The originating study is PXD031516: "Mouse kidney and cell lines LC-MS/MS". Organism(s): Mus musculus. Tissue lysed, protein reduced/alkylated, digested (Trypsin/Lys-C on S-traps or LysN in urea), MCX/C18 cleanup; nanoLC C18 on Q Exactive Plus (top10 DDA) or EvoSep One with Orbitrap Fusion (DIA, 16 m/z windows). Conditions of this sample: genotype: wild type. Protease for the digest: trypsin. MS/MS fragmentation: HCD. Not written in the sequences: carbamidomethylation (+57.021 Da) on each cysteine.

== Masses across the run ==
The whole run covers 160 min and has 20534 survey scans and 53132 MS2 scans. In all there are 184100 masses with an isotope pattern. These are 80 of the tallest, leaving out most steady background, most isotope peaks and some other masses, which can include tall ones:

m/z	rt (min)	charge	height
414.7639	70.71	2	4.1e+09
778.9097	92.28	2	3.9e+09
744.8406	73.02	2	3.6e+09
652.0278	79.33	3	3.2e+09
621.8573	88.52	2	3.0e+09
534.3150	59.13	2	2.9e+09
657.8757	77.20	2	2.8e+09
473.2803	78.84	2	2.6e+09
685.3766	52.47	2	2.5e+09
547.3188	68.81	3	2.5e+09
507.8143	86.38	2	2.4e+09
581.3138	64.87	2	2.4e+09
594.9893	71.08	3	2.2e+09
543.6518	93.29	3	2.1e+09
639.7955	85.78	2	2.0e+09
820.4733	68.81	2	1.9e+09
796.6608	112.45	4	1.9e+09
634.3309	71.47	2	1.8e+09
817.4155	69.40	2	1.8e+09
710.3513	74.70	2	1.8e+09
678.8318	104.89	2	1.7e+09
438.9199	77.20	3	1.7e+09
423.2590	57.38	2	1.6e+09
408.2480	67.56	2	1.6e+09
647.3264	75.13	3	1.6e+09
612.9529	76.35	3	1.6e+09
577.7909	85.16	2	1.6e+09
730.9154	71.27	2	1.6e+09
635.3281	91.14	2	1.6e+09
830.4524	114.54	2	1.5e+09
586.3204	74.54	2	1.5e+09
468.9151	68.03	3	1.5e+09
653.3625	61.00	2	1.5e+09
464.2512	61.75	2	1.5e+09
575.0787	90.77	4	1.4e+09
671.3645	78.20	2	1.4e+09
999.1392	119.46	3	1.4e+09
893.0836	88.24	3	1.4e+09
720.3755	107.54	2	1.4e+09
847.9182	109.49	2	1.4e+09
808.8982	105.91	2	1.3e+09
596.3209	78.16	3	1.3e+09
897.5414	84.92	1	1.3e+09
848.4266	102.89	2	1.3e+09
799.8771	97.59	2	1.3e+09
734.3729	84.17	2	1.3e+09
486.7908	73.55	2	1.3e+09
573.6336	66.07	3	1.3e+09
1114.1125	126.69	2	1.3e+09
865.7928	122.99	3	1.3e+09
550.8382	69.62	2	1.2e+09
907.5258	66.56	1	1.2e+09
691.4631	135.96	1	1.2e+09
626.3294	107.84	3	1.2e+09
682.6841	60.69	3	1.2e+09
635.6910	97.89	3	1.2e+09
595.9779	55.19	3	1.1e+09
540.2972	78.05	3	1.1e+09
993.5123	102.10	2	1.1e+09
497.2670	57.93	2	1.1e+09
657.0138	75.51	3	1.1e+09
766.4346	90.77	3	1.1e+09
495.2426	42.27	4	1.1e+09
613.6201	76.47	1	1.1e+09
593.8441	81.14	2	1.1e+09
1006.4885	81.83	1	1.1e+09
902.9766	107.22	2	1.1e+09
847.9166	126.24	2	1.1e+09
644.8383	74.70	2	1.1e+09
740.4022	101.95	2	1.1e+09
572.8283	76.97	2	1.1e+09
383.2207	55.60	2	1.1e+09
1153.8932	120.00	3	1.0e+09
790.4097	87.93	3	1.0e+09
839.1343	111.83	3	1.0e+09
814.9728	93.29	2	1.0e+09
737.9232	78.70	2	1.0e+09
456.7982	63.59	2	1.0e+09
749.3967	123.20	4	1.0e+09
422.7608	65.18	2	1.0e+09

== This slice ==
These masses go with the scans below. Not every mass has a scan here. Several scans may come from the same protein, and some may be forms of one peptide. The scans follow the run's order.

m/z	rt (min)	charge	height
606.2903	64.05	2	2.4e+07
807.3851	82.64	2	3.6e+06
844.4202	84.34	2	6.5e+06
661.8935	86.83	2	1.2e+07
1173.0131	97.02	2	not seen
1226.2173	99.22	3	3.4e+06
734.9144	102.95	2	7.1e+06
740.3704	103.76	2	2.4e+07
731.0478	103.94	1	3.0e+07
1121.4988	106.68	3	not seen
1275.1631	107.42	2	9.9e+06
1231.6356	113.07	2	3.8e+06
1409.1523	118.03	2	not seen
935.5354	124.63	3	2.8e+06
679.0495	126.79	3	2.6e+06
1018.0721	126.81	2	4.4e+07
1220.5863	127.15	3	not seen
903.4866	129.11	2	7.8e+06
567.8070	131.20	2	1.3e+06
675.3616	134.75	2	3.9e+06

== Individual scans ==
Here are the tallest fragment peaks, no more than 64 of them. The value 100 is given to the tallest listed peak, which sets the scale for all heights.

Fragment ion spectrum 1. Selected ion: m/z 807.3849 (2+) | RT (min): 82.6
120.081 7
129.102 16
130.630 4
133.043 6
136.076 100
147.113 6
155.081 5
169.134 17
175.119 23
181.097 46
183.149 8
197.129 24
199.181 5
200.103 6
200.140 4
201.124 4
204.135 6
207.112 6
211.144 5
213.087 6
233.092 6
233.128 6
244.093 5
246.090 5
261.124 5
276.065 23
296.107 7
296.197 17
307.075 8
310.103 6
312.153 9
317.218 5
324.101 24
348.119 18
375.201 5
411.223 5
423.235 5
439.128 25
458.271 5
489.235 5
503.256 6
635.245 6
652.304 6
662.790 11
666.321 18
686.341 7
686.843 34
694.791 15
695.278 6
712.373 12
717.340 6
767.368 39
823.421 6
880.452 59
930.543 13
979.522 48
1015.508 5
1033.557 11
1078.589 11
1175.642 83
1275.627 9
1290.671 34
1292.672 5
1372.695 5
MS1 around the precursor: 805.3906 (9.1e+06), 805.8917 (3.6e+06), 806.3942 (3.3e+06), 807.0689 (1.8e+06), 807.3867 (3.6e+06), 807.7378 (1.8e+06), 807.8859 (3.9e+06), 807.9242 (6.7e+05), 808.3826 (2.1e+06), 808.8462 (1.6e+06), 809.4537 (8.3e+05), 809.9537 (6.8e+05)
Call: YCDPVVLTYQAER
Reliability: secure, 99%
Protein: CCR4-NOT transcription complex subunit 1 (Cnot1, Q6ZQ08)
Peak labels:
120.081 7 unassigned
129.102 16 unassigned
130.630 4 unassigned
133.043 6 C(cam) immonium
136.076 100 Y immonium
147.113 6 unassigned
155.081 5 unassigned
169.134 17 PV-CO internal
175.119 23 y1
181.097 46 unassigned
183.149 8 unassigned
197.129 24 PV internal
199.181 5 unassigned
200.103 6 QA internal
200.140 4 unassigned
201.124 4 unassigned
204.135 6 unassigned
207.112 6 unassigned
211.144 5 unassigned
213.087 6 DP internal
233.092 6 unassigned
233.128 6 unassigned
244.093 5 unassigned
246.090 5 unassigned
261.124 5 unassigned
276.065 23 CD internal
296.107 7 a2
296.197 17 PVV internal
307.075 8 unassigned
310.103 6 unassigned
312.153 9 DPV internal
317.218 5 unassigned
324.101 24 b2
348.119 18 unassigned
375.201 5 y3
411.223 5 DPVV internal
423.235 5 unassigned
439.128 25 b3
458.271 5 unassigned
489.235 5 unassigned
503.256 6 y4
635.245 6 b5
652.304 6 unassigned
662.790 11 unassigned
666.321 18 y5
686.341 7 unassigned
686.843 34 unassigned
694.791 15 unassigned
695.278 6 unassigned
712.373 12 unassigned
717.340 6 y12-NH3++
767.368 39 y6
823.421 6 unassigned
880.452 59 y7
930.543 13 unassigned
979.522 48 y8
1015.508 5 unassigned
1033.557 11 unassigned
1078.589 11 y9
1175.642 83 y10
1275.627 9 unassigned
1290.671 34 y11
1292.672 5 unassigned
1372.695 5 unassigned

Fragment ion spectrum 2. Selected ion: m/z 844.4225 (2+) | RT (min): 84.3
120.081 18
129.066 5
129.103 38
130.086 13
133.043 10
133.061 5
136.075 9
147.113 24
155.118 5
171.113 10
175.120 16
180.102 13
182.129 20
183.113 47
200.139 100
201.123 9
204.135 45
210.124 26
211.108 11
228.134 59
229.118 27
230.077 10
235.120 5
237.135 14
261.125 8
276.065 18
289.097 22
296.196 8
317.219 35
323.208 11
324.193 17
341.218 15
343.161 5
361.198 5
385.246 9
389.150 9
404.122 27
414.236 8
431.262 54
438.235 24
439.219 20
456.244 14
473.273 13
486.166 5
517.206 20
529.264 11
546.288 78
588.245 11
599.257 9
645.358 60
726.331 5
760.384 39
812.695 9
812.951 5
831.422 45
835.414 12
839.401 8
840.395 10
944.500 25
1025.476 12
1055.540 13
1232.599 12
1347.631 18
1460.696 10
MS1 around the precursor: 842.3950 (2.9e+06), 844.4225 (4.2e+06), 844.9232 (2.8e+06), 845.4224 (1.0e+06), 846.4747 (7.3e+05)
Call: QVIDCQLADVN[Deamidated]NLGK
Reliability: secure, 98%
Protein: Cytosol aminopeptidase (Lap3, Q9CPY7)
Peak labels:
120.081 18 unassigned
129.066 5 unassigned
129.103 38 y1-H2O
130.086 13 y1-NH3
133.043 10 C(cam) immonium
133.061 5 unassigned
136.075 9 unassigned
147.113 24 y1
155.118 5 unassigned
171.113 10 LG internal
175.120 16 unassigned
180.102 13 unassigned
182.129 20 unassigned
183.113 47 unassigned
200.139 100 a2
201.123 9 ID-CO internal
204.135 45 y2
210.124 26 b2-H2O
211.108 11 b2-NH3
228.134 59 b2
229.118 27 ID internal
230.077 10 N[Deamidated]N internal
235.120 5 unassigned
237.135 14 unassigned
261.125 8 unassigned
276.065 18 DC internal
289.097 22 CQ internal
296.196 8 unassigned
317.219 35 y3
323.208 11 b3-H2O
324.193 17 b3-NH3
341.218 15 b3
343.161 5 N[Deamidated]NL internal
361.198 5 unassigned
385.246 9 unassigned
389.150 9 IDC internal
404.122 27 DCQ internal
414.236 8 y4-NH3
431.262 54 y4
438.235 24 b4-H2O
439.219 20 b4-NH3
456.244 14 b4
473.273 13 unassigned
486.166 5 unassigned
517.206 20 IDCQ internal
529.264 11 y5-NH3
546.288 78 y5
588.245 11 unassigned
599.257 9 unassigned
645.358 60 y6
726.331 5 b6-H2O
760.384 39 y7
812.695 9 unassigned
812.951 5 unassigned
831.422 45 y8
835.414 12 precursor-H2O++
839.401 8 b7-H2O
840.395 10 b7-NH3
944.500 25 y9
1025.476 12 b9-H2O
1055.540 13 y10-NH3
1232.599 12 y11
1347.631 18 y12
1460.696 10 y13

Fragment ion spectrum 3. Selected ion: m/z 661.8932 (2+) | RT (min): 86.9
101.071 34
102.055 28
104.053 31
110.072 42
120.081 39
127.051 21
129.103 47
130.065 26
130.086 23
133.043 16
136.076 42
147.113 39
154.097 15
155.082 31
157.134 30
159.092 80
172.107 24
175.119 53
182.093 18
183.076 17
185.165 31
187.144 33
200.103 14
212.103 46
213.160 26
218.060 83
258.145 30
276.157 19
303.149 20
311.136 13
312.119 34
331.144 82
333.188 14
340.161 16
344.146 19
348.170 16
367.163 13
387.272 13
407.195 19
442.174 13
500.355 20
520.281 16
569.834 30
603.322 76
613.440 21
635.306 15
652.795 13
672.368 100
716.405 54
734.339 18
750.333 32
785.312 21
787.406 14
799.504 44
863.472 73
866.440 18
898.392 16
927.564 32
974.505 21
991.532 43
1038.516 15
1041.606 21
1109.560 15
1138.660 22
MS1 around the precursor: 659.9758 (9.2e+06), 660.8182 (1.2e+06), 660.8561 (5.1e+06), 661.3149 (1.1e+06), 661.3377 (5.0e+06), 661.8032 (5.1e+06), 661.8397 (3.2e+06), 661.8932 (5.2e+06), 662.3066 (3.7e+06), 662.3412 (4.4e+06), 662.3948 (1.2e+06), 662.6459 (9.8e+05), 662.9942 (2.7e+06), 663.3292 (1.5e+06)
Call: AIPNQGEILVIR
Reliability: probable, 90%
Protein: Dynamin-2 (Dnm2, P39054)
Peak labels:
101.071 34 Q immonium
102.055 28 E immonium
104.053 31 unassigned
110.072 42 unassigned
120.081 39 unassigned
127.051 21 unassigned
129.103 47 unassigned
130.065 26 unassigned
130.086 23 unassigned
133.043 16 unassigned
136.076 42 unassigned
147.113 39 unassigned
154.097 15 unassigned
155.082 31 unassigned
157.134 30 a2
159.092 80 unassigned
172.107 24 unassigned
175.119 53 y1
182.093 18 unassigned
183.076 17 unassigned
185.165 31 unassigned
187.144 33 unassigned
200.103 14 unassigned
212.103 46 unassigned
213.160 26 unassigned
218.060 83 unassigned
258.145 30 unassigned
276.157 19 unassigned
303.149 20 unassigned
311.136 13 unassigned
312.119 34 unassigned
331.144 82 unassigned
333.188 14 unassigned
340.161 16 unassigned
344.146 19 unassigned
348.170 16 unassigned
367.163 13 unassigned
387.272 13 y3
407.195 19 unassigned
442.174 13 unassigned
500.355 20 y4
520.281 16 unassigned
569.834 30 y10++
603.322 76 unassigned
613.440 21 y5
635.306 15 unassigned
652.795 13 unassigned
672.368 100 unassigned
716.405 54 unassigned
734.339 18 unassigned
750.333 32 unassigned
785.312 21 unassigned
787.406 14 unassigned
799.504 44 y7
863.472 73 unassigned
866.440 18 unassigned
898.392 16 unassigned
927.564 32 y8
974.505 21 unassigned
991.532 43 unassigned
1038.516 15 unassigned
1041.606 21 y9
1109.560 15 unassigned
1138.660 22 y10
Probable co-eluting peptide: CGLQFLGNVASR [z=2] - 218.060 [b2] | 331.144 [b3] | 333.188 [y3] | 603.322 [y6] | 716.405 [y7] | 863.472 [y8] | 991.532 [y9]

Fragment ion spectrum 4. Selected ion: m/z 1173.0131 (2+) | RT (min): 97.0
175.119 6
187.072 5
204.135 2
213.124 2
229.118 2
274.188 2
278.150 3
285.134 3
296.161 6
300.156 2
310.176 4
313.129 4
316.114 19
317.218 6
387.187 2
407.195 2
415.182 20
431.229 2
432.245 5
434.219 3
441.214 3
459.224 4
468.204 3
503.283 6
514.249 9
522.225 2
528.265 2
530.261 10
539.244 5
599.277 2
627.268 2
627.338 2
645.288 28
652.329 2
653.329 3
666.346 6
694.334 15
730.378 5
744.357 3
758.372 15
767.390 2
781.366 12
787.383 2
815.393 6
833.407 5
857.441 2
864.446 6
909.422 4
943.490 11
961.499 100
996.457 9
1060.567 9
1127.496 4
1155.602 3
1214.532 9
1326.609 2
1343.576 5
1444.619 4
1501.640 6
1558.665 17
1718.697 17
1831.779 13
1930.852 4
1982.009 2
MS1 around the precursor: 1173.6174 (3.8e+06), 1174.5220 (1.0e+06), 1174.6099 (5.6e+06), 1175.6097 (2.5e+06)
Call: DAEVVLCGGTESMSQSPYCVR
Reliability: secure, 99%
Protein: 3-ketoacyl-CoA thiolase, mitochondrial (Acaa2, Q8BWT1)
Peak labels:
175.119 6 y1
187.072 5 b2
204.135 2 unassigned
213.124 2 unassigned
229.118 2 unassigned
274.188 2 y2
278.150 3 unassigned
285.134 3 unassigned
296.161 6 unassigned
300.156 2 AEV internal
310.176 4 unassigned
313.129 4 unassigned
316.114 19 b3
317.218 6 unassigned
387.187 2 a4
407.195 2 unassigned
415.182 20 b4
431.229 2 unassigned
432.245 5 unassigned
434.219 3 y3
441.214 3 unassigned
459.224 4 unassigned
468.204 3 unassigned
503.283 6 unassigned
514.249 9 b5
522.225 2 unassigned
528.265 2 unassigned
530.261 10 unassigned
539.244 5 unassigned
599.277 2 unassigned
627.268 2 unassigned
627.338 2 b6
645.288 28 unassigned
652.329 2 unassigned
653.329 3 unassigned
666.346 6 unassigned
694.334 15 y5
730.378 5 unassigned
744.357 3 unassigned
758.372 15 unassigned
767.390 2 unassigned
781.366 12 y6
787.383 2 unassigned
815.393 6 unassigned
833.407 5 unassigned
857.441 2 unassigned
864.446 6 unassigned
909.422 4 y7
943.490 11 unassigned
961.499 100 unassigned
996.457 9 y8
1060.567 9 unassigned
1127.496 4 y9
1155.602 3 unassigned
1214.532 9 y10
1326.609 2 unassigned
1343.576 5 y11
1444.619 4 y12
1501.640 6 y13
1558.665 17 y14
1718.697 17 y15
1831.779 13 y16
1930.852 4 y17
1982.009 2 unassigned

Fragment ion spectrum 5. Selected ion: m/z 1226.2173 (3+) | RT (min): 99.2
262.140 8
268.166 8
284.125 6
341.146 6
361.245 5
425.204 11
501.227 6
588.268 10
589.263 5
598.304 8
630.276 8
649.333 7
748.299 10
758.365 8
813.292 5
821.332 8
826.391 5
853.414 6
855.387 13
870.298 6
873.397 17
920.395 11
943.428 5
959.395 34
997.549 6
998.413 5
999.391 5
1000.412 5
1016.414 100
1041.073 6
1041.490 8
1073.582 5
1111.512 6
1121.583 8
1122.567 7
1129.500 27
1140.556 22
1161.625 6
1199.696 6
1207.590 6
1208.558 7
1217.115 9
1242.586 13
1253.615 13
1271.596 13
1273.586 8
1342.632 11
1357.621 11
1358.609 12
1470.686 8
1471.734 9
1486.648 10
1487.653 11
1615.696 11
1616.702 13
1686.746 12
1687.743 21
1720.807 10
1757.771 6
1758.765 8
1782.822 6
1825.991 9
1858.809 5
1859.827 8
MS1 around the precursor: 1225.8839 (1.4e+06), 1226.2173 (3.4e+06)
Call: ADKGEEKDPAVMAQSEETAAEEDLLGPNCYYDK as its M+3 isotope
Reliability: secure, 98%
Protein: Protein LSM14 homolog B (Lsm14b, Q8CGC4)
Peak labels:
262.140 8 y2
268.166 8 PAV internal
284.125 6 DPA internal
341.146 6 unassigned
361.245 5 unassigned
425.204 11 y3
501.227 6 b5
588.268 10 y4
589.263 5 unassigned
598.304 8 PAVMAQ internal
630.276 8 b6
649.333 7 unassigned
748.299 10 y5
758.365 8 b7
813.292 5 PNCYYD internal
821.332 8 unassigned
826.391 5 unassigned
853.414 6 unassigned
855.387 13 b8-H2O
870.298 6 unassigned
873.397 17 b8
920.395 11 unassigned
943.428 5 unassigned
959.395 34 y7
997.549 6 unassigned
998.413 5 y8-H2O
999.391 5 y8-NH3
1000.412 5 unassigned
1016.414 100 y8
1041.073 6 unassigned
1041.490 8 b10
1073.582 5 unassigned
1111.512 6 unassigned
1121.583 8 unassigned
1122.567 7 unassigned
1129.500 27 y9
1140.556 22 b11
1161.625 6 unassigned
1199.696 6 unassigned
1207.590 6 unassigned
1208.558 7 unassigned
1217.115 9 unassigned
1242.586 13 y10
1253.615 13 unassigned
1271.596 13 b12
1273.586 8 unassigned
1342.632 11 b13
1357.621 11 y11
1358.609 12 unassigned
1470.686 8 b14
1471.734 9 unassigned
1486.648 10 y12
1487.653 11 y12 M+1
1615.696 11 y13
1616.702 13 b30-NH3++
1686.746 12 unassigned
1687.743 21 unassigned
1720.807 10 unassigned
1757.771 6 y15
1758.765 8 y15 M+1
1782.822 6 unassigned
1825.991 9 unassigned
1858.809 5 y16
1859.827 8 y16 M+1

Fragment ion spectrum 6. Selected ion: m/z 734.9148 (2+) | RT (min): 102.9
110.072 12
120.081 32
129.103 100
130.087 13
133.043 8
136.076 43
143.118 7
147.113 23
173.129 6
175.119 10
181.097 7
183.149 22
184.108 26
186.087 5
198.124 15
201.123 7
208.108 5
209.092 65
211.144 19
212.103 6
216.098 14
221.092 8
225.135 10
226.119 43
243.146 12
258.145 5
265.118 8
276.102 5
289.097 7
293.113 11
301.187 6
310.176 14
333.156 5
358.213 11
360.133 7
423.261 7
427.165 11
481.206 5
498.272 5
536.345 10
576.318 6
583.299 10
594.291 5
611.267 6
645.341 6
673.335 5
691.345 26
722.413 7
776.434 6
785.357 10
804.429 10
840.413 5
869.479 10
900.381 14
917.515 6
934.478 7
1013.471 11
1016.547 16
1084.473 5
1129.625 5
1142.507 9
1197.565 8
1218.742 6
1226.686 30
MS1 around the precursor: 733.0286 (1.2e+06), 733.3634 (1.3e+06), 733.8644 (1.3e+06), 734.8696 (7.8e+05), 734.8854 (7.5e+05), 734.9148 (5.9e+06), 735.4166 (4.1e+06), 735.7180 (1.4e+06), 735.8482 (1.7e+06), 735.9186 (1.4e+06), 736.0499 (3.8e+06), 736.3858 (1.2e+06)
Call: NKPLFFADILYK
Reliability: secure, 99%
Protein: a variant or close relative of Annexin A6 (Anxa6, P14824)
Peak labels:
110.072 12 unassigned
120.081 32 F immonium
129.103 100 y1-H2O
130.087 13 y1-NH3
133.043 8 unassigned
136.076 43 Y immonium
143.118 7 unassigned
147.113 23 y1
173.129 6 unassigned
175.119 10 unassigned
181.097 7 unassigned
183.149 22 unassigned
184.108 26 unassigned
186.087 5 unassigned
198.124 15 unassigned
201.123 7 unassigned
208.108 5 unassigned
209.092 65 unassigned
211.144 19 unassigned
212.103 6 unassigned
216.098 14 unassigned
221.092 8 unassigned
225.135 10 b2-H2O
226.119 43 b2-NH3
243.146 12 b2
258.145 5 unassigned
265.118 8 unassigned
276.102 5 unassigned
289.097 7 unassigned
293.113 11 unassigned
301.187 6 unassigned
310.176 14 y2
333.156 5 unassigned
358.213 11 PLF internal
360.133 7 unassigned
423.261 7 y3
427.165 11 unassigned
481.206 5 FFAD internal
498.272 5 unassigned
536.345 10 y4
576.318 6 PLFFA internal
583.299 10 unassigned
594.291 5 unassigned
611.267 6 unassigned
645.341 6 unassigned
673.335 5 unassigned
691.345 26 PLFFAD internal
722.413 7 y6
776.434 6 unassigned
785.357 10 unassigned
804.429 10 unassigned
840.413 5 unassigned
869.479 10 y7
900.381 14 unassigned
917.515 6 unassigned
934.478 7 unassigned
1013.471 11 unassigned
1016.547 16 y8
1084.473 5 unassigned
1129.625 5 y9
1142.507 9 unassigned
1197.565 8 unassigned
1218.742 6 unassigned
1226.686 30 y10
Probable co-eluting peptide: TGGLEIDSDFGGFR [z=2] - 175.119 [y1] | 216.098 [b3] | 583.299 [y5] | 785.357 [y7] | 900.381 [y8] | 1013.471 [y9] | 1142.507 [y10]

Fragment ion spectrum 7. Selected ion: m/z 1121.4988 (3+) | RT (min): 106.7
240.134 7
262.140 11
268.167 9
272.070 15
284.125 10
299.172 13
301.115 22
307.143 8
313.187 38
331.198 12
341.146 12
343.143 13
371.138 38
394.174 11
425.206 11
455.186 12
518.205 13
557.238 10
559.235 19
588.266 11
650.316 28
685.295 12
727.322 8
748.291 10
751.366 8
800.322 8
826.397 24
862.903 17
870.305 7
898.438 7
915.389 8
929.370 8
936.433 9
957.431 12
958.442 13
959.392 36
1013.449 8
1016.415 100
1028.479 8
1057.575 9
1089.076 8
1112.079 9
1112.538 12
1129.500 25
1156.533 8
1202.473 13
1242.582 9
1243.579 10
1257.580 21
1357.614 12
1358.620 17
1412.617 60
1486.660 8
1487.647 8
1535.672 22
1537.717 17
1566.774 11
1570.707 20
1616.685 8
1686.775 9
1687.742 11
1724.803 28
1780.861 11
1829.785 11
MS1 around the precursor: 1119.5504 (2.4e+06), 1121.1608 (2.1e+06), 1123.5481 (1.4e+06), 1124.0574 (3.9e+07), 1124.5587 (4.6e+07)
Call: GEEKDPAVMAQSEETAAEEDLLGPNCYYDK as its M+3 isotope
Reliability: secure, 99%
Protein: Protein LSM14 homolog B (Lsm14b, Q8CGC4)
Peak labels:
240.134 7 unassigned
262.140 11 y2
268.167 9 PAV internal
272.070 15 unassigned
284.125 10 DPA internal
299.172 13 unassigned
301.115 22 unassigned
307.143 8 unassigned
313.187 38 unassigned
331.198 12 unassigned
341.146 12 unassigned
343.143 13 unassigned
371.138 38 unassigned
394.174 11 unassigned
425.206 11 y3
455.186 12 unassigned
518.205 13 unassigned
557.238 10 unassigned
559.235 19 b5
588.266 11 y4
650.316 28 unassigned
685.295 12 unassigned
727.322 8 b7
748.291 10 y5
751.366 8 unassigned
800.322 8 unassigned
826.397 24 b8
862.903 17 unassigned
870.305 7 unassigned
898.438 7 unassigned
915.389 8 unassigned
929.370 8 unassigned
936.433 9 unassigned
957.431 12 b9
958.442 13 b9 M+1
959.392 36 y7
1013.449 8 unassigned
1016.415 100 y8
1028.479 8 b10
1057.575 9 unassigned
1089.076 8 unassigned
1112.079 9 unassigned
1112.538 12 unassigned
1129.500 25 y9
1156.533 8 b11
1202.473 13 unassigned
1242.582 9 y10
1243.579 10 b12
1257.580 21 unassigned
1357.614 12 y11
1358.620 17 y11 M+1
1412.617 60 unassigned
1486.660 8 y12
1487.647 8 unassigned
1535.672 22 unassigned
1537.717 17 unassigned
1566.774 11 unassigned
1570.707 20 unassigned
1616.685 8 unassigned
1686.775 9 unassigned
1687.742 11 unassigned
1724.803 28 unassigned
1780.861 11 unassigned
1829.785 11 unassigned

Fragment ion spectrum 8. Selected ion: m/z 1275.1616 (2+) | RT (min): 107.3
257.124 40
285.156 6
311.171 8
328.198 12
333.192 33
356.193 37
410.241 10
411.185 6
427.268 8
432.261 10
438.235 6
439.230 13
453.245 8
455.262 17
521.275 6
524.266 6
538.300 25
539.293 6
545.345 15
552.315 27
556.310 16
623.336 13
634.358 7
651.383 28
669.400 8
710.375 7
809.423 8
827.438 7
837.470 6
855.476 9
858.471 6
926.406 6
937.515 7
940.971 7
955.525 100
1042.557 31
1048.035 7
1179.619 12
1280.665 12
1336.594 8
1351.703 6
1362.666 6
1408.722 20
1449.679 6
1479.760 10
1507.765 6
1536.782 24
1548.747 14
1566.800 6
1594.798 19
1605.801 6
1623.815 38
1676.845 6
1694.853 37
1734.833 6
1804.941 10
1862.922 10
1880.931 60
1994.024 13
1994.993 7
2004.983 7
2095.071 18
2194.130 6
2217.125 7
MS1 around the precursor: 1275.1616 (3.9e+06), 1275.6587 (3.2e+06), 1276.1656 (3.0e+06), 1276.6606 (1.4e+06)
Call: AGQVVTIWASGAGATHSPPTDLVWK
Reliability: secure, 99%
Protein: Prelamin-A/C (Lmna, P48678)
Peak labels:
257.124 40 b3
285.156 6 GQV internal
311.171 8 unassigned
328.198 12 a4
333.192 33 y2
356.193 37 b4
410.241 10 unassigned
411.185 6 PPTD internal
427.268 8 a5
432.261 10 y3
438.235 6 b5-NH3
439.230 13 unassigned
453.245 8 unassigned
455.262 17 b5
521.275 6 unassigned
524.266 6 unassigned
538.300 25 b6-H2O
539.293 6 unassigned
545.345 15 y4
552.315 27 unassigned
556.310 16 b6
623.336 13 unassigned
634.358 7 unassigned
651.383 28 b7-H2O
669.400 8 b7
710.375 7 unassigned
809.423 8 unassigned
827.438 7 unassigned
837.470 6 b8-H2O
855.476 9 b8
858.471 6 y7
926.406 6 unassigned
937.515 7 y8-H2O
940.971 7 y18++
955.525 100 y8
1042.557 31 y9
1048.035 7 y20++
1179.619 12 y10
1280.665 12 y11
1336.594 8 unassigned
1351.703 6 y12
1362.666 6 unassigned
1408.722 20 y13
1449.679 6 unassigned
1479.760 10 y14
1507.765 6 b16
1536.782 24 y15
1548.747 14 unassigned
1566.800 6 a17
1594.798 19 b17
1605.801 6 y16-H2O
1623.815 38 y16
1676.845 6 y17-H2O
1694.853 37 y17
1734.833 6 unassigned
1804.941 10 unassigned
1862.922 10 y18-H2O
1880.931 60 y18
1994.024 13 y19
1994.993 7 unassigned
2004.983 7 b21
2095.071 18 y20
2194.130 6 y21
2217.125 7 b23

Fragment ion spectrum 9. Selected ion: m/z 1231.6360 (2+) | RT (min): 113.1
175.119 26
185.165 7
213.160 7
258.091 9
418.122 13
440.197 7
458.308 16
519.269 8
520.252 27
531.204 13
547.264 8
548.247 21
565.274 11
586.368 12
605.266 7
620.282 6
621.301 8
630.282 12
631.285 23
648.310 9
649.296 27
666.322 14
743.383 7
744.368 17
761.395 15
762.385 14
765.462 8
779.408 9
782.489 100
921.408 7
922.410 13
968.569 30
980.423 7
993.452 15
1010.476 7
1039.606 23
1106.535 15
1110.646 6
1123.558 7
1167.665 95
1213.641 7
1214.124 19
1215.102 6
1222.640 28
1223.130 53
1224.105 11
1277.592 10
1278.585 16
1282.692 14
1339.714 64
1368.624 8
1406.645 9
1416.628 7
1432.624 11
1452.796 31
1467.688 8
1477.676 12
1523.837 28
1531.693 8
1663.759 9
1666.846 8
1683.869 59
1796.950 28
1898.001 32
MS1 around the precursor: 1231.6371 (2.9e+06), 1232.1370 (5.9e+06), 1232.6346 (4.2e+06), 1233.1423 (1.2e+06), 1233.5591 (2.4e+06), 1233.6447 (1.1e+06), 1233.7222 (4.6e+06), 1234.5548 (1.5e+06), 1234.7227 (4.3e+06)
Call: QIEGHTICALGDGAAWPVQGLIR
Reliability: secure, 99%
Protein: NADH dehydrogenase [ubiquinone] flavoprotein 1, mitochondrial (Ndufv1, Q91YT0)
Peak labels:
175.119 26 y1
185.165 7 unassigned
213.160 7 unassigned
258.091 9 unassigned
418.122 13 unassigned
440.197 7 unassigned
458.308 16 y4
519.269 8 unassigned
520.252 27 unassigned
531.204 13 unassigned
547.264 8 b5-H2O
548.247 21 b5-NH3
565.274 11 b5
586.368 12 y5
605.266 7 unassigned
620.282 6 unassigned
621.301 8 unassigned
630.282 12 unassigned
631.285 23 unassigned
648.310 9 b12++
649.296 27 b6-NH3
666.322 14 b6
743.383 7 unassigned
744.368 17 unassigned
761.395 15 b7-H2O
762.385 14 b7-NH3
765.462 8 y7-NH3
779.408 9 b7
782.489 100 y7
921.408 7 unassigned
922.410 13 b8-NH3
968.569 30 y8
980.423 7 unassigned
993.452 15 b9-NH3
1010.476 7 b9
1039.606 23 y9
1106.535 15 b10-NH3
1110.646 6 y10
1123.558 7 b10
1167.665 95 y11
1213.641 7 unassigned
1214.124 19 unassigned
1215.102 6 unassigned
1222.640 28 precursor-H2O++
1223.130 53 precursor-NH3++
1224.105 11 unassigned
1277.592 10 b12-H2O
1278.585 16 b12-NH3
1282.692 14 y12
1339.714 64 y13
1368.624 8 unassigned
1406.645 9 b14-NH3
1416.628 7 unassigned
1432.624 11 unassigned
1452.796 31 y14
1467.688 8 unassigned
1477.676 12 b15-NH3
1523.837 28 y15
1531.693 8 unassigned
1663.759 9 b16-NH3
1666.846 8 y16-NH3
1683.869 59 y16
1796.950 28 y17
1898.001 32 y18

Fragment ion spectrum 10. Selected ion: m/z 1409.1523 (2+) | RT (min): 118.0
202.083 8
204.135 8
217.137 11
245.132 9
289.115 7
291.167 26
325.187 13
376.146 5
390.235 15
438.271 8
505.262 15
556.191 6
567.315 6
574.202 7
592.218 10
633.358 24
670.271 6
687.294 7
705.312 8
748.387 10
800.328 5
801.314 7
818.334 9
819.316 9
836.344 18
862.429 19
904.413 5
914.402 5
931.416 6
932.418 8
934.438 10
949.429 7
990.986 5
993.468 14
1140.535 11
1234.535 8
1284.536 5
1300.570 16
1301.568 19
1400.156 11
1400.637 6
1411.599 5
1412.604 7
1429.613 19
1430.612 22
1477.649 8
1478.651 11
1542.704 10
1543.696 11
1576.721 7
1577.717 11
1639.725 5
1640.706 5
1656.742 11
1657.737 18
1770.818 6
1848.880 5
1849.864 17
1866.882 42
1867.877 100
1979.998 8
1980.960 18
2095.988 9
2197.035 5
Call: LMSSNSTDLPLN[Deamidated]IECFMNDKDVSGK as its M+1 isotope
Reliability: probable, 85%
Protein: Heat shock protein 105 kDa (Hsph1, Q61699)
Peak labels:
202.083 8 SN internal
204.135 8 y2
217.137 11 a2
245.132 9 b2
289.115 7 SSN internal
291.167 26 y3
325.187 13 unassigned
376.146 5 SSNS internal
390.235 15 y4
438.271 8 unassigned
505.262 15 y5
556.191 6 unassigned
567.315 6 unassigned
574.202 7 unassigned
592.218 10 unassigned
633.358 24 y6
670.271 6 unassigned
687.294 7 unassigned
705.312 8 unassigned
748.387 10 y7
800.328 5 unassigned
801.314 7 unassigned
818.334 9 b8-H2O
819.316 9 b8-NH3
836.344 18 b8
862.429 19 y8
904.413 5 unassigned
914.402 5 unassigned
931.416 6 b9-H2O
932.418 8 b9-NH3
934.438 10 y16++
949.429 7 b9
990.986 5 y17++
993.468 14 y9
1140.535 11 y10
1234.535 8 y22-NH3++
1284.536 5 unassigned
1300.570 16 y11
1301.568 19 y11 M+1
1400.156 11 precursor-NH3++
1400.637 6 unassigned
1411.599 5 y12-H2O
1412.604 7 y12-NH3
1429.613 19 y12
1430.612 22 y12 M+1
1477.649 8 unassigned
1478.651 11 unassigned
1542.704 10 y13
1543.696 11 y13 M+1
1576.721 7 unassigned
1577.717 11 unassigned
1639.725 5 y14-H2O
1640.706 5 y14-NH3
1656.742 11 unassigned
1657.737 18 y14
1770.818 6 y15
1848.880 5 unassigned
1849.864 17 y16-H2O
1866.882 42 unassigned
1867.877 100 y16
1979.998 8 unassigned
1980.960 18 y17
2095.988 9 y18
2197.035 5 y19

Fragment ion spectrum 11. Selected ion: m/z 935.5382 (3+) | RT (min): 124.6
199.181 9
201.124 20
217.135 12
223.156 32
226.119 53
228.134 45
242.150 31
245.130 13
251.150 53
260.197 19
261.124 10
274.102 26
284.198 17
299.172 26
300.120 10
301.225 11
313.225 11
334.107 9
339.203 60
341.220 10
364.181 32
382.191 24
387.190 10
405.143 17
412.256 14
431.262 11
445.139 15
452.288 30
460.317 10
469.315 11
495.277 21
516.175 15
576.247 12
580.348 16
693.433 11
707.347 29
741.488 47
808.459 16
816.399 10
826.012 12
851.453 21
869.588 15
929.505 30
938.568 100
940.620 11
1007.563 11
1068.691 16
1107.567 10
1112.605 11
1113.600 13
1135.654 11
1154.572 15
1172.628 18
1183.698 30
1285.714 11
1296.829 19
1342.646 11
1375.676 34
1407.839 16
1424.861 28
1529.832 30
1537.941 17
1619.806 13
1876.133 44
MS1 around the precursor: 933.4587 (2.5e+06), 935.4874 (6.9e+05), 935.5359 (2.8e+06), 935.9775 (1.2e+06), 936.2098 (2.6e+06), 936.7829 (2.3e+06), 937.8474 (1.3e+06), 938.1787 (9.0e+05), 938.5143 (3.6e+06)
Call: IAVQMSDAIPQLIQLDQAKPLATVLK
Reliability: secure, 99%
Protein: Engulfment and cell motility protein 3 (Elmo3, Q8BYZ7)
Peak labels:
199.181 9 unassigned
201.124 20 unassigned
217.135 12 unassigned
223.156 32 unassigned
226.119 53 unassigned
228.134 45 unassigned
242.150 31 unassigned
245.130 13 unassigned
251.150 53 unassigned
260.197 19 y2
261.124 10 unassigned
274.102 26 SDA internal
284.198 17 b3
299.172 26 AVQ internal
300.120 10 unassigned
301.225 11 unassigned
313.225 11 unassigned
334.107 9 MSD internal
339.203 60 IPQ internal
341.220 10 unassigned
364.181 32 unassigned
382.191 24 unassigned
387.190 10 SDAI internal
405.143 17 MSDA internal
412.256 14 b4
431.262 11 unassigned
445.139 15 unassigned
452.288 30 IPQL internal
460.317 10 y4
469.315 11 unassigned
495.277 21 unassigned
516.175 15 unassigned
576.247 12 unassigned
580.348 16 PQLIQ internal
693.433 11 PQLIQL internal
707.347 29 unassigned
741.488 47 y7
808.459 16 unassigned
816.399 10 b8
826.012 12 y15++
851.453 21 unassigned
869.588 15 y8
929.505 30 unassigned
938.568 100 y17++
940.620 11 y9
1007.563 11 unassigned
1068.691 16 y10
1107.567 10 unassigned
1112.605 11 unassigned
1113.600 13 unassigned
1135.654 11 unassigned
1154.572 15 b11
1172.628 18 unassigned
1183.698 30 y11
1285.714 11 unassigned
1296.829 19 unassigned
1342.646 11 unassigned
1375.676 34 unassigned
1407.839 16 y13-NH3
1424.861 28 y13
1529.832 30 unassigned
1537.941 17 y14
1619.806 13 unassigned
1876.133 44 y17

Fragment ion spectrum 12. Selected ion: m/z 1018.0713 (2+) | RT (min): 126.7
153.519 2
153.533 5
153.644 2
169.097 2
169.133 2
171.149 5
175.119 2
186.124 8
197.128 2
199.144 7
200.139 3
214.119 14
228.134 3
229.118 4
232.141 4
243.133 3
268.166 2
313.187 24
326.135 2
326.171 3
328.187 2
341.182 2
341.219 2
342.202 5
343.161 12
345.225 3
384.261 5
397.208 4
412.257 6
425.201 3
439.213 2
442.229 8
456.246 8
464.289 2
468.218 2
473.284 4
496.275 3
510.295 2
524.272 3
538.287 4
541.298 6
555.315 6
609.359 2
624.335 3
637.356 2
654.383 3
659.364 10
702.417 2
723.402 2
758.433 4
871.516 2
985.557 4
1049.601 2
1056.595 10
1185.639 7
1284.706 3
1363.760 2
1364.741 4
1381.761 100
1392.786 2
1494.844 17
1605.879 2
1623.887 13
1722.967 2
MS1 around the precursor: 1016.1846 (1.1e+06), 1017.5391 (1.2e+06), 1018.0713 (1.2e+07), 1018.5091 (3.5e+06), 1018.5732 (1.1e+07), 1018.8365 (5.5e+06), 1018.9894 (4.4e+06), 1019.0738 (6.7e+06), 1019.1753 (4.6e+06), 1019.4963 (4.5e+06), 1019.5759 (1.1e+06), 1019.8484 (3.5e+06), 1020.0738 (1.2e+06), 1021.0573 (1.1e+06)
Call: VVNVELPVEANLVWQLGR
Reliability: secure, 99%
Protein: Heat shock protein 105 kDa (Hsph1, Q61699)
Peak labels:
153.519 2 unassigned
153.533 5 unassigned
153.644 2 unassigned
169.097 2 unassigned
169.133 2 PV-CO internal
171.149 5 a2
175.119 2 y1
186.124 8 VN-CO internal
197.128 2 PV internal
199.144 7 b2
200.139 3 NL-CO internal
214.119 14 VN internal
228.134 3 NL internal
229.118 4 VE internal
232.141 4 y2
243.133 3 EL internal
268.166 2 unassigned
313.187 24 b3
326.135 2 unassigned
326.171 3 PVE internal
328.187 2 unassigned
341.182 2 unassigned
341.219 2 unassigned
342.202 5 VEL internal
343.161 12 NVE internal
345.225 3 y3
384.261 5 a4
397.208 4 PVEA internal
412.257 6 b4
425.201 3 unassigned
439.213 2 unassigned
442.229 8 VNVE internal
456.246 8 NVEL internal
464.289 2 unassigned
468.218 2 unassigned
473.284 4 y4
496.275 3 unassigned
510.295 2 unassigned
524.272 3 b5-NH3
538.287 4 unassigned
541.298 6 b5
555.315 6 unassigned
609.359 2 unassigned
624.335 3 PVEANL internal
637.356 2 b6-NH3
654.383 3 b6
659.364 10 y5
702.417 2 unassigned
723.402 2 unassigned
758.433 4 y6
871.516 2 y7
985.557 4 y8
1049.601 2 unassigned
1056.595 10 y9
1185.639 7 y10
1284.706 3 y11
1363.760 2 y12-H2O
1364.741 4 y12-NH3
1381.761 100 y12
1392.786 2 unassigned
1494.844 17 y13
1605.879 2 y14-H2O
1623.887 13 y14
1722.967 2 y15

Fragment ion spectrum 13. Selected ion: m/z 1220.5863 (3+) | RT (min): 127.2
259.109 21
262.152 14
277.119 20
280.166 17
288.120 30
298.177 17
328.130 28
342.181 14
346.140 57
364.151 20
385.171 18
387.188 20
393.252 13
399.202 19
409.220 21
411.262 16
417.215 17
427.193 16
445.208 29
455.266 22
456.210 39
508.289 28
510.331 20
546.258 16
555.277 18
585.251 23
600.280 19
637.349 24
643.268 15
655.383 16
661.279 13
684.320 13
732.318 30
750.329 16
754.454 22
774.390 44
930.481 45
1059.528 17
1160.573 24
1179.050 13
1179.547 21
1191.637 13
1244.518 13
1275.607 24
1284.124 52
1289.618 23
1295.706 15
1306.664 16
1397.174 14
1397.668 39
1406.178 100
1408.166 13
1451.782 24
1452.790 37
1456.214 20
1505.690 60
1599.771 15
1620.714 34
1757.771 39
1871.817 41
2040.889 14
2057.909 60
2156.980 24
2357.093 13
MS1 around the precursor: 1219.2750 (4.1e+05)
Call: EFSVTDAVPFPISLVWNHDSEETEGVHEVFSR
Reliability: secure, 99%
Protein: Heat shock protein 105 kDa (Hsph1, Q61699)
Peak labels:
259.109 21 b2-H2O
262.152 14 y2
277.119 20 b2
280.166 17 PIS-H2O internal
288.120 30 TDA internal
298.177 17 PIS internal
328.130 28 unassigned
342.181 14 PFP internal
346.140 57 b3-H2O
364.151 20 b3
385.171 18 unassigned
387.188 20 VTDA internal
393.252 13 unassigned
399.202 19 unassigned
409.220 21 y3
411.262 16 PISL internal
417.215 17 unassigned
427.193 16 unassigned
445.208 29 b4-H2O
455.266 22 PFPI internal
456.210 39 unassigned
508.289 28 y4
510.331 20 PISLV internal
546.258 16 b5-H2O
555.277 18 unassigned
585.251 23 unassigned
600.280 19 unassigned
637.349 24 unassigned
643.268 15 unassigned
655.383 16 PFPISL internal
661.279 13 b6-H2O
684.320 13 unassigned
732.318 30 b7-H2O
750.329 16 b7
754.454 22 unassigned
774.390 44 y6
930.481 45 y8
1059.528 17 y9
1160.573 24 y10
1179.050 13 y20++
1179.547 21 y20++ M+1
1191.637 13 unassigned
1244.518 13 unassigned
1275.607 24 y22-NH3++
1284.124 52 y22++
1289.618 23 y11
1295.706 15 unassigned
1306.664 16 unassigned
1397.174 14 y24-H2O++
1397.668 39 y24-NH3++
1406.178 100 y24++
1408.166 13 unassigned
1451.782 24 unassigned
1452.790 37 unassigned
1456.214 20 unassigned
1505.690 60 y13
1599.771 15 unassigned
1620.714 34 y14
1757.771 39 y15
1871.817 41 y16
2040.889 14 y17-NH3
2057.909 60 y17
2156.980 24 y18
2357.093 13 y20

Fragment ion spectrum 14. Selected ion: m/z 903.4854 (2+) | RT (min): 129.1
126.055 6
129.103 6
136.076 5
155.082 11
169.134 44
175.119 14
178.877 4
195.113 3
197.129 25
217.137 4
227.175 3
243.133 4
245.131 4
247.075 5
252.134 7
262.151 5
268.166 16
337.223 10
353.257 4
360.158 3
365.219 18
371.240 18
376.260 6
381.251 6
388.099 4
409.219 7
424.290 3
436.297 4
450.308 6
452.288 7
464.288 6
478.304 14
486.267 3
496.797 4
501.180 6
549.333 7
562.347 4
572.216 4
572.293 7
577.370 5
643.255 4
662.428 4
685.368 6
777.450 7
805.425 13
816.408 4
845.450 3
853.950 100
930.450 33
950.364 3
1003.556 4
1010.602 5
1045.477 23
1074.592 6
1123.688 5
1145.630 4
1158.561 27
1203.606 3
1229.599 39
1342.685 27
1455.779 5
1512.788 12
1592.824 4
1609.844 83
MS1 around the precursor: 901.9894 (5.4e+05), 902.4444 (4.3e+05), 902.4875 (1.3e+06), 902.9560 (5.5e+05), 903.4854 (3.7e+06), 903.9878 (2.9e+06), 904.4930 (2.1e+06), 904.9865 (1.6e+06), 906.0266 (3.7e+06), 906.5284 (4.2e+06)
Call: VPPGLLALDNMLYFSR
Reliability: secure, 99%
Protein: Engulfment and cell motility protein 3 (Elmo3, Q8BYZ7)
Peak labels:
126.055 6 unassigned
129.103 6 unassigned
136.076 5 Y immonium
155.082 11 PG internal
169.134 44 a2
175.119 14 y1
178.877 4 unassigned
195.113 3 PP internal
197.129 25 b2
217.137 4 ML-CO internal
227.175 3 LL internal
243.133 4 unassigned
245.131 4 ML internal
247.075 5 unassigned
252.134 7 PPG internal
262.151 5 y2
268.166 16 PGL internal
337.223 10 unassigned
353.257 4 unassigned
360.158 3 unassigned
365.219 18 PPGL internal
371.240 18 unassigned
376.260 6 unassigned
381.251 6 PGLL internal
388.099 4 unassigned
409.219 7 y3
424.290 3 unassigned
436.297 4 unassigned
450.308 6 unassigned
452.288 7 PGLLA internal
464.288 6 b5
478.304 14 PPGLL internal
486.267 3 unassigned
496.797 4 unassigned
501.180 6 unassigned
549.333 7 unassigned
562.347 4 unassigned
572.216 4 unassigned
572.293 7 unassigned
577.370 5 b6
643.255 4 unassigned
662.428 4 unassigned
685.368 6 y5
777.450 7 unassigned
805.425 13 y14++
816.408 4 y6
845.450 3 unassigned
853.950 100 y15++
930.450 33 y7
950.364 3 unassigned
1003.556 4 unassigned
1010.602 5 unassigned
1045.477 23 y8
1074.592 6 unassigned
1123.688 5 unassigned
1145.630 4 unassigned
1158.561 27 y9
1203.606 3 unassigned
1229.599 39 y10
1342.685 27 y11
1455.779 5 y12
1512.788 12 y13
1592.824 4 y14-NH3
1609.844 83 y14
Probable co-eluting peptide: GLLRPSTATLLLEAQAATGFLVDPVR [z=3] - 371.240 [y3] | 486.267 [y4] | 1003.556 [y9] | 1010.602 [b10] | 1074.592 [y10] | 1123.688 [b11] | 1145.630 [y11]

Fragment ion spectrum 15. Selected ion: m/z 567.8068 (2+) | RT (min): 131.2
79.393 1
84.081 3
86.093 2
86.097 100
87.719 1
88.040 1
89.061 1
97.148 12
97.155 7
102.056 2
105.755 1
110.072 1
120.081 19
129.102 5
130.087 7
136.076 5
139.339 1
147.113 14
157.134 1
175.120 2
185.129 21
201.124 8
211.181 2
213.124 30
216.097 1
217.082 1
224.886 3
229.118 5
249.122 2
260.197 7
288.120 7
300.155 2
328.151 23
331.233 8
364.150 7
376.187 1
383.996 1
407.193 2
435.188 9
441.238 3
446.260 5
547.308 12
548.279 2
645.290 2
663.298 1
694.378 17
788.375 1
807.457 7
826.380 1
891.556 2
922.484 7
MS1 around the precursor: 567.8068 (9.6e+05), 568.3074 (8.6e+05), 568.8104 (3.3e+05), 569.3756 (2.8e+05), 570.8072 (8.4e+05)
Call: [Formyl]-AIDLFTDAIK
Reliability: probable, 85%
Protein: Hsc70-interacting protein (St13, Q99L47)
Peak labels:
79.393 1 unassigned
84.081 3 K-NH3 immonium
86.093 2 unassigned
86.097 100 L/I immonium
87.719 1 unassigned
88.040 1 D immonium
89.061 1 unassigned
97.148 12 unassigned
97.155 7 unassigned
102.056 2 unassigned
105.755 1 unassigned
110.072 1 unassigned
120.081 19 F immonium
129.102 5 y1-H2O
130.087 7 y1-NH3
136.076 5 unassigned
139.339 1 unassigned
147.113 14 y1
157.134 1 unassigned
175.120 2 unassigned
185.129 21 a2
201.124 8 ID-CO internal
211.181 2 unassigned
213.124 30 b2
216.097 1 unassigned
217.082 1 TD internal
224.886 3 unassigned
229.118 5 ID internal
249.122 2 FT internal
260.197 7 y2
288.120 7 TDA internal
300.155 2 a3
328.151 23 b3
331.233 8 y3
364.150 7 FTD internal
376.187 1 DLF internal
383.996 1 unassigned
407.193 2 unassigned
435.188 9 FTDA internal
441.238 3 b4
446.260 5 y4
547.308 12 y5
548.279 2 unassigned
645.290 2 unassigned
663.298 1 unassigned
694.378 17 y6
788.375 1 unassigned
807.457 7 y7
826.380 1 unassigned
891.556 2 unassigned
922.484 7 y8

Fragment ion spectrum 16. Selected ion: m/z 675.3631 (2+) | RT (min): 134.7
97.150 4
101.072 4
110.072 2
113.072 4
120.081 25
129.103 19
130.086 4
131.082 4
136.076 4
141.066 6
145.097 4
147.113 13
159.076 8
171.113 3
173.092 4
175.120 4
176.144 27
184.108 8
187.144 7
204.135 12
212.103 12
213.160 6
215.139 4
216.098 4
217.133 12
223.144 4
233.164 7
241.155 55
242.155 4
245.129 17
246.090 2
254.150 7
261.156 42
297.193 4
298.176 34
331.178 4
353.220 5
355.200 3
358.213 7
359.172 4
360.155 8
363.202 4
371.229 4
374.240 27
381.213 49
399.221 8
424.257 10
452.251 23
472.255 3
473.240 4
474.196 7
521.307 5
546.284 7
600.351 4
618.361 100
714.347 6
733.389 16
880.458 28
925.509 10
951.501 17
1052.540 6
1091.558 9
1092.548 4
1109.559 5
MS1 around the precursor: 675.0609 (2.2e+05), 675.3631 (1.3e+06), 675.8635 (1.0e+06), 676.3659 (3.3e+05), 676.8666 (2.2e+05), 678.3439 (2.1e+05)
Call: [Formyl]-VLGTAFDPFLGGK
Reliability: probable, 85%
Protein: Heat shock protein 105 kDa (Hsph1, Q61699)
Peak labels:
97.150 4 unassigned
101.072 4 unassigned
110.072 2 unassigned
113.072 4 unassigned
120.081 25 F immonium
129.103 19 y1-H2O
130.086 4 y1-NH3
131.082 4 GT-CO internal
136.076 4 unassigned
141.066 6 GT-H2O internal
145.097 4 TA-CO internal
147.113 13 y1
159.076 8 GT internal
171.113 3 LG internal
173.092 4 TA internal
175.120 4 unassigned
176.144 27 unassigned
184.108 8 unassigned
187.144 7 unassigned
204.135 12 y2
212.103 12 unassigned
213.160 6 a2
215.139 4 unassigned
216.098 4 unassigned
217.133 12 PF-CO internal
223.144 4 b2-H2O
233.164 7 unassigned
241.155 55 b2
242.155 4 unassigned
245.129 17 PF internal
246.090 2 unassigned
254.150 7 unassigned
261.156 42 y3
297.193 4 unassigned
298.176 34 b3
331.178 4 unassigned
353.220 5 unassigned
355.200 3 unassigned
358.213 7 PFL internal
359.172 4 unassigned
360.155 8 FDP internal
363.202 4 unassigned
371.229 4 a4
374.240 27 y4
381.213 49 b4-H2O
399.221 8 b4
424.257 10 unassigned
452.251 23 b5-H2O
472.255 3 PFLGG internal
473.240 4 DPFL internal
474.196 7 unassigned
521.307 5 y5
546.284 7 y11-H2O++
600.351 4 unassigned
618.361 100 y6
714.347 6 b7-H2O
733.389 16 y7
880.458 28 y8
925.509 10 unassigned
951.501 17 y9
1052.540 6 y10
1091.558 9 y11-H2O
1092.548 4 unassigned
1109.559 5 y11

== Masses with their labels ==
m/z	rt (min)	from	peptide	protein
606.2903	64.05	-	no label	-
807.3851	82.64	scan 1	YCDPVVLTYQAER	Cnot1
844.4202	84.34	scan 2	QVIDCQLADVN[Deamidated]NLGK	Lap3
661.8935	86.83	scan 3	AIPNQGEILVIR	Dnm2
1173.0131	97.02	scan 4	DAEVVLCGGTESMSQSPYCVR	Acaa2
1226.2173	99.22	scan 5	ADKGEEKDPAVMAQSEETAAEEDLLGPNCYYDK as its M+3 isotope	Lsm14b
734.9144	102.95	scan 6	NKPLFFADILYK	a variant or close relative of Anxa6
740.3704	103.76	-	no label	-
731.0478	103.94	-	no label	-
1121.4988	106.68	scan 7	GEEKDPAVMAQSEETAAEEDLLGPNCYYDK as its M+3 isotope	Lsm14b
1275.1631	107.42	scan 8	AGQVVTIWASGAGATHSPPTDLVWK	Lmna
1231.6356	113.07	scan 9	QIEGHTICALGDGAAWPVQGLIR	Ndufv1
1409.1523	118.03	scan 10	LMSSNSTDLPLN[Deamidated]IECFMNDKDVSGK as its M+1 isotope	Hsph1
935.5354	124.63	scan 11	IAVQMSDAIPQLIQLDQAKPLATVLK	Elmo3
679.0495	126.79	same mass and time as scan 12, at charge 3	VVNVELPVEANLVWQLGR	Hsph1
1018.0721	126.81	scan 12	VVNVELPVEANLVWQLGR	Hsph1
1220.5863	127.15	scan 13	EFSVTDAVPFPISLVWNHDSEETEGVHEVFSR	Hsph1
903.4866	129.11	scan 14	VPPGLLALDNMLYFSR	Elmo3
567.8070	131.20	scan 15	[Formyl]-AIDLFTDAIK	St13
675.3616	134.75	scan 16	[Formyl]-VLGTAFDPFLGGK	Hsph1

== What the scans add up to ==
- Scans 5 and 7: 2 peptides of Protein LSM14 homolog B (Lsm14b, Q8CGC4). These scans cover residues 282-314 of its 385 residues.
- Scans 10, 12, 13 and 16: 4 peptides of Heat shock protein 105 kDa (Hsph1, Q61699). These scans cover residues 222-234, 276-300, 391-422 and 592-609 of its 858 residues.
- Scans 11 and 14: 2 peptides of Engulfment and cell motility protein 3 (Elmo3, Q8BYZ7). These scans cover residues 10-35 and 361-376 of its 720 residues.